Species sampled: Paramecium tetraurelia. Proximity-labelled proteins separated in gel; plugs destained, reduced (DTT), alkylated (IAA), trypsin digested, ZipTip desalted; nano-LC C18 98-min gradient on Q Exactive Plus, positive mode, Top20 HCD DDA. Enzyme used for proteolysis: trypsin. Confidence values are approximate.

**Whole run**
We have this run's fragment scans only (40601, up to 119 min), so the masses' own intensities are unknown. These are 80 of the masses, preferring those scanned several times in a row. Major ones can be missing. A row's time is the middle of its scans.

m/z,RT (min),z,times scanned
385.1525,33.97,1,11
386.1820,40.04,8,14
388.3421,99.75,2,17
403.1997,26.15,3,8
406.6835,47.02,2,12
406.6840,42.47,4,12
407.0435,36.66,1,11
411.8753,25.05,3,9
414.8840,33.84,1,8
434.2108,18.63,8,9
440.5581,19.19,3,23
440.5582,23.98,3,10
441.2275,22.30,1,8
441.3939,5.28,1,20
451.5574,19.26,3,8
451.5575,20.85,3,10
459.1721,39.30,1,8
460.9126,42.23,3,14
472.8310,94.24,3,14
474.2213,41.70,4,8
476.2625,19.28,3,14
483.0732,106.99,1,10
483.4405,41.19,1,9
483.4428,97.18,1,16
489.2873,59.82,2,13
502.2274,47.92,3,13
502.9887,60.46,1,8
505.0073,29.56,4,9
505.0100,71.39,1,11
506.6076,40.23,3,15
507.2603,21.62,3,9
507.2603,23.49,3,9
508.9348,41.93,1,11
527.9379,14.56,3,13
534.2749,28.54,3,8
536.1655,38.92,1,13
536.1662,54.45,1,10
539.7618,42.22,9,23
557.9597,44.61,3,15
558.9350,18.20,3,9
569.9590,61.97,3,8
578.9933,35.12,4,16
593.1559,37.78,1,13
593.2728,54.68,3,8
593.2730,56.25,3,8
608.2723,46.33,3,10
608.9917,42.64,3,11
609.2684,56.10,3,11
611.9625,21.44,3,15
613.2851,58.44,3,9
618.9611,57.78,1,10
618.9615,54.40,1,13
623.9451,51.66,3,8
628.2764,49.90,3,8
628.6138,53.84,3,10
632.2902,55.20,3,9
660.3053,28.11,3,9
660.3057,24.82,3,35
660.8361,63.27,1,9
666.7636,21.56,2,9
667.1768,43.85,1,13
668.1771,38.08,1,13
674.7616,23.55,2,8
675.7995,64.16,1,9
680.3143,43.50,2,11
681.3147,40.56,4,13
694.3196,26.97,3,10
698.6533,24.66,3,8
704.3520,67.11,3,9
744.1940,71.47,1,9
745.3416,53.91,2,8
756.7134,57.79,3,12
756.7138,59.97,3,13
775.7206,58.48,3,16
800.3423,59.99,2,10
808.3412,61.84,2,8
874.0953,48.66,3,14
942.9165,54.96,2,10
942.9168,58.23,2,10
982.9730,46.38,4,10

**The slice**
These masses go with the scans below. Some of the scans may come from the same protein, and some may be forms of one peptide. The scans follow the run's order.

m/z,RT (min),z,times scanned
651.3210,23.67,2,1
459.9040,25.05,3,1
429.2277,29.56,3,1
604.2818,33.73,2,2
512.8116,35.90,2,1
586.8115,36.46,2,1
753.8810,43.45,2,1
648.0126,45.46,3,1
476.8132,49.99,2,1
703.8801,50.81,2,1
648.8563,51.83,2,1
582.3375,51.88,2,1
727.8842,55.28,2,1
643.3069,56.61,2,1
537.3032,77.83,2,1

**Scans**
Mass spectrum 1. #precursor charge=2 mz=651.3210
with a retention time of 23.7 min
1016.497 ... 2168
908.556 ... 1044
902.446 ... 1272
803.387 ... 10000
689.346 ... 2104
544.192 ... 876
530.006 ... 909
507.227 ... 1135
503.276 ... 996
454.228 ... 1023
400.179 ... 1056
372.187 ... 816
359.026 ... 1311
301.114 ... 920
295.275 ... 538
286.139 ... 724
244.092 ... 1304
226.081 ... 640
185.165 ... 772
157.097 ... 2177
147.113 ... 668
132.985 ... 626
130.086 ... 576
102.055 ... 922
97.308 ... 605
Candidate sequences:
* VGENVNADDQIK, 99%
Peak assignments: imm E at 102.055 | y1-NH3 at 130.086 | y1 at 147.113 | b2 at 157.097 | int EN-H2O at 226.081 | int EN at 244.092 | b3 at 286.139 | int GEN at 301.114 | a4 at 372.187 | b4 at 400.179 | y4 at 503.276 | y6 at 689.346 | y7 at 803.387 | y8 at 902.446 | y9 at 1016.497

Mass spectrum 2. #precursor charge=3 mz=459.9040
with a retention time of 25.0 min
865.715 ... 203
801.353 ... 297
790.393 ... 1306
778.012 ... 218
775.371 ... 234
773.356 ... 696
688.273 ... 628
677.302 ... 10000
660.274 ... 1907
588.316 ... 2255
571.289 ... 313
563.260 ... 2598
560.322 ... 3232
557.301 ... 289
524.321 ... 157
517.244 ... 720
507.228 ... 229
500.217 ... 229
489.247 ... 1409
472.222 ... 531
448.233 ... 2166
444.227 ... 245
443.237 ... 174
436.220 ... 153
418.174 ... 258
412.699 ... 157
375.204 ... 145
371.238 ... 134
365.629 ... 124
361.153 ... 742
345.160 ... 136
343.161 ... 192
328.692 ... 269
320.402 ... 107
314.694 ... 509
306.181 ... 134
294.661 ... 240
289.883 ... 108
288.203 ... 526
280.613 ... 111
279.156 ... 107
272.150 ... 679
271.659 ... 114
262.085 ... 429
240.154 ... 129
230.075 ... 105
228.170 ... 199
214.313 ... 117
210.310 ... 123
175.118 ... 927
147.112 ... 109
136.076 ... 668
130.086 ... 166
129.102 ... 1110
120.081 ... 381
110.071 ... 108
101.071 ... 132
Candidate sequences:
* VKM(+15.99)NVLNDC(+57.02)LR, 99%
Peak assignments: y1 at 175.118 | b2 at 228.170 | int ND at 230.075 | int M(+15.99)N at 262.085 | y2 at 288.203 | b5 2+ at 294.661 | int LND at 343.161 | int M(+15.99)NV at 361.153 | b3 at 375.204 | y3 at 448.233 | b4-NH3 at 472.222 | b4 at 489.247 | b5-CH4SO at 524.321 | a5 at 560.322 | y4 at 563.260 | b5-NH3 at 571.289 | b5 at 588.316 | y5-NH3 at 660.274 | y5 at 677.302 | y6-NH3 at 773.356 | y6 at 790.393

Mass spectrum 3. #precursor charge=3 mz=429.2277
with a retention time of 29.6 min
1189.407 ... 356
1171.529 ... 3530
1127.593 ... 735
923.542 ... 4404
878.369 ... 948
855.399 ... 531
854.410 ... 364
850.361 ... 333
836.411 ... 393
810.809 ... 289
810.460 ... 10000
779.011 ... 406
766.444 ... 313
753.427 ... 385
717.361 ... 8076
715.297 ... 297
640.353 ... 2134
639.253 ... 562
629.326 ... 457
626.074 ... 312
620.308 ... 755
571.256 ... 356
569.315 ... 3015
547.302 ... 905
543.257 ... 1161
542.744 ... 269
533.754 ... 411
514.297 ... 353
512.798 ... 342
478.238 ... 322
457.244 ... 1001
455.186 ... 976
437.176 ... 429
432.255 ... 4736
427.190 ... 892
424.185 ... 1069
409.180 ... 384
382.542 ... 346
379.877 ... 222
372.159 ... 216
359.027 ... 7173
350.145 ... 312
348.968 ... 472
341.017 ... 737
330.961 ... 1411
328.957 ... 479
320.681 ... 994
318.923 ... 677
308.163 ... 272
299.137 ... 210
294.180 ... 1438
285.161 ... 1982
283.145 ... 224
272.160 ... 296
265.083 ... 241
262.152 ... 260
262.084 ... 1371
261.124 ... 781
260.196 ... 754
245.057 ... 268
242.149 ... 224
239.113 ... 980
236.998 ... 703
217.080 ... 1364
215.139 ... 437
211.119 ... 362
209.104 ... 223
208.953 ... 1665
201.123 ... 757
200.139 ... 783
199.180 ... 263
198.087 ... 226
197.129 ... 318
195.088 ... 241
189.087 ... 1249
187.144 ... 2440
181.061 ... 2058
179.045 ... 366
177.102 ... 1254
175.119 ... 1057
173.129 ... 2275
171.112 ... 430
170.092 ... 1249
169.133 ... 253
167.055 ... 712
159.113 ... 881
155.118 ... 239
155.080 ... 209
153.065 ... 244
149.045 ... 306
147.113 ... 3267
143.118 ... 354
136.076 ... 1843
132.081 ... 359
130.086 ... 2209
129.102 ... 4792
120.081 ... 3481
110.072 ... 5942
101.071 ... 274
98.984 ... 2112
Candidate sequences:
* NM(+15.99)TLGLAHGLSR, 99%
Peak assignments: imm H at 110.072 | y1 at 175.119 | b2-CH4SO at 198.087 | int GLA at 242.149 | b2-NH3 at 245.057 | b2 at 262.084 | y2 at 262.152 | int TLG at 272.160 | y5 2+ at 285.161 | b3-CH4SO at 299.137 | y6 2+ at 320.681 | y4 at 432.255 | y10 2+ at 512.798 | y5 at 569.315 | y6 at 640.353 | b7 at 717.361 | y7 at 753.427 | y8 at 810.460 | b8-H2O at 836.411 | b8 at 854.410 | y9 at 923.542

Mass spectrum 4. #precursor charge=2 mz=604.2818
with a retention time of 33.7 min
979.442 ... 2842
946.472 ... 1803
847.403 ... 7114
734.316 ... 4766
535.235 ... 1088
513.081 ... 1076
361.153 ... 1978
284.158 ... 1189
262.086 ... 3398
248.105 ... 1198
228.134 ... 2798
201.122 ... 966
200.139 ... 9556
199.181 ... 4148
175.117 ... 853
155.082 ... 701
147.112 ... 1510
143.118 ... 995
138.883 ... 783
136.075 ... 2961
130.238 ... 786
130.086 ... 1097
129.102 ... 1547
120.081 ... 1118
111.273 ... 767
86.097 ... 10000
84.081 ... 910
Candidate sequences:
* M(+15.99)NVLND(+57.02)C(+57.02)LR, 70%
* something unlisted, 30%
Peak assignments: imm L/I at 86.097 | y1 at 175.117 | int LN-CO at 200.139 | int LN at 228.134 | b2 at 262.086 | b3 at 361.153 | y5 at 734.316 | y6 at 847.403 | y7 at 946.472

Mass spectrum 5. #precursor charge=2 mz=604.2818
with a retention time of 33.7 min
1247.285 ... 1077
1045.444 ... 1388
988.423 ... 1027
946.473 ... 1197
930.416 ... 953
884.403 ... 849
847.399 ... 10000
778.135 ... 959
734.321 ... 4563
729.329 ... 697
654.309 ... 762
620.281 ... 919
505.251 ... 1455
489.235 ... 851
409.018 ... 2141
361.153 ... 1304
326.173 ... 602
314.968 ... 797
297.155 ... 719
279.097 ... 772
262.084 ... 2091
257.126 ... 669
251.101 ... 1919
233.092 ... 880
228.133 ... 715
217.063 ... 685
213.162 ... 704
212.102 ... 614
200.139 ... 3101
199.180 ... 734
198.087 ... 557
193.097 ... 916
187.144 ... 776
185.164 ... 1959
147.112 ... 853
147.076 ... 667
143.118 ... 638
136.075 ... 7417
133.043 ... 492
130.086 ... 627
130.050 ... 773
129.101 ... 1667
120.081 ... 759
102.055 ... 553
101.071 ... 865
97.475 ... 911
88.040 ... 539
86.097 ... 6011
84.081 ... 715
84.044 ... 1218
Candidate sequences: unassigned

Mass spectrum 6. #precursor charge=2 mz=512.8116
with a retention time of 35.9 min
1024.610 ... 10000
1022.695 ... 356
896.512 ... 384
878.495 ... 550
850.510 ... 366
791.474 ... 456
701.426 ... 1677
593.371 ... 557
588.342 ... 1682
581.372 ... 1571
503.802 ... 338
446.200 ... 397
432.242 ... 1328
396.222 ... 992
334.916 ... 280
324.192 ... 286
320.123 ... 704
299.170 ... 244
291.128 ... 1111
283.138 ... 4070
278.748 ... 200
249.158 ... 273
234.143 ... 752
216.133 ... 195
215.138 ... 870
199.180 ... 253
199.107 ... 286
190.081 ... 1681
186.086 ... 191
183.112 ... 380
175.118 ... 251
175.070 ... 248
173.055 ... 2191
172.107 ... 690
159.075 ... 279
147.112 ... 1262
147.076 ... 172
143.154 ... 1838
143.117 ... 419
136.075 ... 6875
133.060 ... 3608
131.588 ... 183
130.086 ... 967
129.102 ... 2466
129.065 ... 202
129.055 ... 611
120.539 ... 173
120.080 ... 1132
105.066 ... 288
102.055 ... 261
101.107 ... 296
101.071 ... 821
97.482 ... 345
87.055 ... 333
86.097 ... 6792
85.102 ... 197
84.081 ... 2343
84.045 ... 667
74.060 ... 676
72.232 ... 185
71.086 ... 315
Candidate sequences:
* (-17.03)-QVLIRPTSK, 75%
* something unlisted, 25%
Peak assignments: imm T at 74.060 | a1 at 84.045 | imm K-NH3 at 84.081 | imm L/I at 86.097 | imm Q at 101.071 | imm K at 101.107 | y1-H2O at 129.102 | y1-NH3 at 130.086 | y1 at 147.112 | a2 at 183.112 | y2-H2O at 216.133 | y2 at 234.143 | b3 at 324.192 | y4 at 432.242 | p-H2O 2+ at 503.802 | y5 at 588.342 | b5 at 593.371 | y6 at 701.426 | b7 at 791.474 | a8 at 850.510 | b8 at 878.495 | p at 1024.610

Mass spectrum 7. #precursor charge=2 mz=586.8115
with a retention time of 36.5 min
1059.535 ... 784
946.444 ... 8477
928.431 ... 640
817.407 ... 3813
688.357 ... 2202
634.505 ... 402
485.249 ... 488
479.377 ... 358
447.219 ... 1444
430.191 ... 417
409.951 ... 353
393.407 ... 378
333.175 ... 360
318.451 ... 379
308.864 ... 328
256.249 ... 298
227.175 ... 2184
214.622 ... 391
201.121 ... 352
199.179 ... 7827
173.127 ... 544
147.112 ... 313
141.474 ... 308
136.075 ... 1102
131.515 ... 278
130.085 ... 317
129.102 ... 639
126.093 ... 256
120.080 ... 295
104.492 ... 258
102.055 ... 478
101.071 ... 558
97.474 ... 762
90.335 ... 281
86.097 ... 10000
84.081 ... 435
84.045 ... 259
Candidate sequences:
* LLEELQNGEK, 99%
Peak assignments: imm E-H2O at 84.045 | imm K-NH3 at 84.081 | imm L/I at 86.097 | imm Q at 101.071 | imm E at 102.055 | y1-H2O at 129.102 | y1-NH3 at 130.085 | y1 at 147.112 | a2 at 199.179 | b2 at 227.175 | y3 at 333.175 | y4-NH3 at 430.191 | y4 at 447.219 | y6 at 688.357 | y7 at 817.407 | y8-H2O at 928.431 | y8 at 946.444 | y9 at 1059.535

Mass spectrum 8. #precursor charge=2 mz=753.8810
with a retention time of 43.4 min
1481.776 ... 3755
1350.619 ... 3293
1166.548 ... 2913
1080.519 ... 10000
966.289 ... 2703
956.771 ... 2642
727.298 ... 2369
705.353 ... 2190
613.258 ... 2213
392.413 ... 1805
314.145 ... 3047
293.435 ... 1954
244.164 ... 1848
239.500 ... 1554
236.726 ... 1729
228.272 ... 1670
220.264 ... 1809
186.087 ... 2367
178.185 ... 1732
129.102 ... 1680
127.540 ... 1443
Candidate sequences:
* GQQISTFLGNNEAK, 60%
* something unlisted, 40%
Peak assignments: y1-H2O at 129.102 | b2 at 186.087 | b3 at 314.145 | y10 at 1080.519

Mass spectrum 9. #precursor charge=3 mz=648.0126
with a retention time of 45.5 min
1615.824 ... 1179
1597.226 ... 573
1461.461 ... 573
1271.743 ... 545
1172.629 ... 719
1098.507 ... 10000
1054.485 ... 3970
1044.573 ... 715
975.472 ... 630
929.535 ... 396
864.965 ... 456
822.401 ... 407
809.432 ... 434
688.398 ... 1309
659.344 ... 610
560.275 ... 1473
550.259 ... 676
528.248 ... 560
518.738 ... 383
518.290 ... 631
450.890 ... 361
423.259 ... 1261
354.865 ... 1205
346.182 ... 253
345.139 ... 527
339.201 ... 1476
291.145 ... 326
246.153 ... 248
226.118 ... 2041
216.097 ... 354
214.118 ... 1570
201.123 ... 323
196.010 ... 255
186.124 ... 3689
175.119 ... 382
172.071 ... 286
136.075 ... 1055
Candidate sequences:
* NVISQEVQDQIAVQDKK, 90%
Peak assignments: a2 at 186.124 | b2 at 214.118 | int SQE at 345.139 | y4 at 518.290 | y6 at 688.398 | y15 2+ at 864.965 | y8 at 929.535 | y9 at 1044.573 | y10 at 1172.629 | y14 at 1615.824

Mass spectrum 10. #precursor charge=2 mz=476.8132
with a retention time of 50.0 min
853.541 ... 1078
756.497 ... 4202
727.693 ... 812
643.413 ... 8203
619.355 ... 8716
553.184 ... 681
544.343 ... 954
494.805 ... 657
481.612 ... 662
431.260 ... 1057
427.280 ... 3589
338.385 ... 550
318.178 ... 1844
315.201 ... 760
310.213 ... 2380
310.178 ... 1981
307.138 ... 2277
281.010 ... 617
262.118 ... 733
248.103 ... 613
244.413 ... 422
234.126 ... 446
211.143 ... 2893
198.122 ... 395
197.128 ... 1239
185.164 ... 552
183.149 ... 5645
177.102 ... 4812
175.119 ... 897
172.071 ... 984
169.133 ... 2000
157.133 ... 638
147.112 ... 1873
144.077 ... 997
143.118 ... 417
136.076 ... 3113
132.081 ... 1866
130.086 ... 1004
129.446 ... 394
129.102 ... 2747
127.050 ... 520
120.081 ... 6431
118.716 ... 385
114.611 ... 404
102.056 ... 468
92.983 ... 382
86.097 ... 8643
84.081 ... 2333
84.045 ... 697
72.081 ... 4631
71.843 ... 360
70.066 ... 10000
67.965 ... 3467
Candidate sequences:
* VPIVILGNK, 99%
Peak assignments: imm P at 70.066 | imm V at 72.081 | imm K-NH3 at 84.081 | imm L/I at 86.097 | y1-H2O at 129.102 | y1-NH3 at 130.086 | int GN-CO at 144.077 | y1 at 147.112 | a2 at 169.133 | int GN at 172.071 | int PI-CO at 183.149 | b2 at 197.128 | int PI at 211.143 | b3 at 310.213 | y3 at 318.178 | y8 2+ at 427.280 | y4 at 431.260 | y5 at 544.343 | y6 at 643.413 | y7 at 756.497 | y8 at 853.541

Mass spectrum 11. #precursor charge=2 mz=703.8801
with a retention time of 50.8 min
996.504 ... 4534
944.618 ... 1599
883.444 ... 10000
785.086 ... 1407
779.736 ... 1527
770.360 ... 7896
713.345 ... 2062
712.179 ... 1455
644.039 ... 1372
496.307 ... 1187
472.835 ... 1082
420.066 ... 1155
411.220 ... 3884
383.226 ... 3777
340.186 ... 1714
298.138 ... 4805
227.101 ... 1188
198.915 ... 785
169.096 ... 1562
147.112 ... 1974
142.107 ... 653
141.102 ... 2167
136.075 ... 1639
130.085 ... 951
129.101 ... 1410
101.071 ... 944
Candidate sequences:
* APEILLGSTNYTK, 99%
Peak assignments: y1-H2O at 129.101 | y1-NH3 at 130.085 | imm Y at 136.075 | a2 at 141.102 | a2 iso1 at 142.107 | y1 at 147.112 | b2 at 169.096 | int PE at 227.101 | b3 at 298.138 | int PEI at 340.186 | a4 at 383.226 | b4 at 411.220 | y6 at 713.345 | y7 at 770.360 | y8 at 883.444

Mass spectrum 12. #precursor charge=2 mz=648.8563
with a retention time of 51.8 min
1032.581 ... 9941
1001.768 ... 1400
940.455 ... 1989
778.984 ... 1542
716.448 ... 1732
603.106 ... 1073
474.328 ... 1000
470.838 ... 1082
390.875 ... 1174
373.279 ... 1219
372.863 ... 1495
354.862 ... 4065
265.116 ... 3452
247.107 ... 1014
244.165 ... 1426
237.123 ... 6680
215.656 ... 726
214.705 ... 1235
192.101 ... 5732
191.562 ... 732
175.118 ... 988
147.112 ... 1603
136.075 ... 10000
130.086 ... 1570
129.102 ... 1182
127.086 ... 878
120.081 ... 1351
Candidate sequences:
* YTSTQIETLIK, 99%
Peak assignments: y1-H2O at 129.102 | y1-NH3 at 130.086 | imm Y at 136.075 | y1 at 147.112 | a2 at 237.123 | b2-H2O at 247.107 | b2 at 265.116 | y3 at 373.279 | y4 at 474.328 | y6 at 716.448 | y9 at 1032.581

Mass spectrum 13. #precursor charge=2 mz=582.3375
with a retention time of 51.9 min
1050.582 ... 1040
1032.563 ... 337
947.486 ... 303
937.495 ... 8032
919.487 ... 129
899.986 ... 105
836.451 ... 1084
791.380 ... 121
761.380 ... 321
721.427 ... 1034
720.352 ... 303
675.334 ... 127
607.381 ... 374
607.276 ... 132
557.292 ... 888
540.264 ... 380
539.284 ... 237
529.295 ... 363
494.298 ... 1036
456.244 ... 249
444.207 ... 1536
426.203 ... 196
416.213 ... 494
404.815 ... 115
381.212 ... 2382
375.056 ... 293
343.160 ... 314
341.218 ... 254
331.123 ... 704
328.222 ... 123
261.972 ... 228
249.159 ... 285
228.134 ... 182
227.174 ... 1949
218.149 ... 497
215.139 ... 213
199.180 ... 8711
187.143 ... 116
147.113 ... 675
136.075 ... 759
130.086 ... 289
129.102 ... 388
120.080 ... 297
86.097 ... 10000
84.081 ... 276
Candidate sequences:
* IITDNLIYAK, 99%
Peak assignments: imm K-NH3 at 84.081 | imm L/I at 86.097 | y1-H2O at 129.102 | y1-NH3 at 130.086 | imm Y at 136.075 | y1 at 147.113 | int IT-CO at 187.143 | a2 at 199.180 | int IT at 215.139 | y2 at 218.149 | b2 at 227.174 | int NL at 228.134 | b3 at 328.222 | int TDN at 331.123 | int NLI at 341.218 | int DNL at 343.160 | y3 at 381.212 | int ITDN at 444.207 | int DNLI at 456.244 | y4 at 494.298 | a5 at 529.295 | b5-H2O at 539.284 | b5-NH3 at 540.264 | b5 at 557.292 | y5 at 607.381 | y6 at 721.427 | y7 at 836.451 | y8-H2O at 919.487 | y8 at 937.495 | y9-H2O at 1032.563 | y9 at 1050.582

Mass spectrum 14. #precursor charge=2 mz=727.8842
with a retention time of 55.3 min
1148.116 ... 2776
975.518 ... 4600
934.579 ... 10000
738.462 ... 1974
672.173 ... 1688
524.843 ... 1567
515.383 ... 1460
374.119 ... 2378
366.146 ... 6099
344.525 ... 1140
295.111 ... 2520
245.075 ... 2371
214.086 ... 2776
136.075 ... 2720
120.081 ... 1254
Candidate sequences:
* (+42.01)-SDEFPVPKPIQR, 90%
Peak assignments: imm F at 120.081 | b2 at 245.075 | b3 at 374.119 | y6 at 738.462 | y8 at 934.579

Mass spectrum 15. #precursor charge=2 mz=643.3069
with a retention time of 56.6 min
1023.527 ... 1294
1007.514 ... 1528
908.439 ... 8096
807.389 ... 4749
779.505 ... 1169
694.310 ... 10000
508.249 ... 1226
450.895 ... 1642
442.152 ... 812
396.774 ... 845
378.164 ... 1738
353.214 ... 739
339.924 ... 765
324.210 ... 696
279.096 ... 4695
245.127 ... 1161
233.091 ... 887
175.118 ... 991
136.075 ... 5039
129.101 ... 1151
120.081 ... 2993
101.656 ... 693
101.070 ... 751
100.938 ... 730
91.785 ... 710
Candidate sequences:
* YDVTLGEFE(+57.02)R, 70%
* something unlisted, 30%
Peak assignments: imm F at 120.081 | imm Y at 136.075 | y1 at 175.118 | b2 at 279.096 | b3 at 378.164 | y3 at 508.249 | y5 at 694.310 | y6 at 807.389 | y7 at 908.439 | y8 at 1007.514

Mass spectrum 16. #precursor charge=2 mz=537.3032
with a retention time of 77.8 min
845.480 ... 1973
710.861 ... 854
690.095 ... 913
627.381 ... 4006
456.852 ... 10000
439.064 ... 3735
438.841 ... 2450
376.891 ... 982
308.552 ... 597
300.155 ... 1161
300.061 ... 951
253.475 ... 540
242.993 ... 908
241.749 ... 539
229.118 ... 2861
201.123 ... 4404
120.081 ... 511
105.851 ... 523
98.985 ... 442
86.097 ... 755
Candidate sequences:
* DIAFPEILR, 60%
* something unlisted, 40%
Peak assignments: imm L/I at 86.097 | imm F at 120.081 | a2 at 201.123 | b2 at 229.118 | b3 at 300.155 | y5 at 627.381 | y7 at 845.480

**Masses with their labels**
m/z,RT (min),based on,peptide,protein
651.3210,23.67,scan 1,VGENVNADDQIK,a variant or close relative of Uncharacterized protein (A0CMH0)
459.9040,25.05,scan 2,VKM(+15.99)NVLNDC(+57.02)LR,"Chromosome undetermined scaffold_119, whole genome shotgun sequence (A0BNY3)"
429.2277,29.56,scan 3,NM(+15.99)TLGLAHGLSR,Nop domain-containing protein (A0BPW0)
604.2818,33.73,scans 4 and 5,M(+15.99)NVLND(+57.02)C(+57.02)LR (uncertain),"Chromosome undetermined scaffold_119, whole genome shotgun sequence (A0BNY3), if the peptide is right"
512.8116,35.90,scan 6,(-17.03)-QVLIRPTSK (uncertain),"Chromosome undetermined scaffold_119, whole genome shotgun sequence (A0BNY3), if the peptide is right"
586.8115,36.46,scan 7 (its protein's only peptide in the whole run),LLEELQNGEK,UBC core domain-containing protein (A0BDP7) (rests on one peptide)
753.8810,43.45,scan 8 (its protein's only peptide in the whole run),GQQISTFLGNNEAK (uncertain),"Thioredoxin (A0DX47), if the peptide is right (rests on one peptide)"
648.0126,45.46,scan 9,NVISQEVQDQIAVQDKK,Nop domain-containing protein (A0BPW0)
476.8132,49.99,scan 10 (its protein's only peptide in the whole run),VPIVILGNK,Arl_A57 protein (Q3SD10) (rests on one peptide)
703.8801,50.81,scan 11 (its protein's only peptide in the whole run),APEILLGSTNYTK,a variant or close relative of Mitogen-activated protein kinase (A0C4G5) (rests on one peptide)
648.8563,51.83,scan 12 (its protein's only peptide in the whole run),YTSTQIETLIK,Translation initiation factor IF2/IF5 domain-containing protein (A0EDN0) (rests on one peptide)
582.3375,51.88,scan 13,IITDNLIYAK,Nop domain-containing protein (A0BPW0)
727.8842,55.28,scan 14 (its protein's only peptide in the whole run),(+42.01)-SDEFPVPKPIQR,Uncharacterized protein (A0BYX4) (rests on one peptide)
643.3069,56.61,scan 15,YDVTLGEFE(+57.02)R (uncertain),"Chromosome undetermined scaffold_119, whole genome shotgun sequence (A0BNY3), if the peptide is right"
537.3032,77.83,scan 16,DIAFPEILR (uncertain),"Uncharacterized protein (A0CMH0), if the peptide is right"

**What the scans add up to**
- Scans 3, 9 and 13: 3 peptides of Nop domain-containing protein (GSPATT00005327001, A0BPW0). These scans cover residues 79-95, 139-150 and 199-208 of its 455 residues.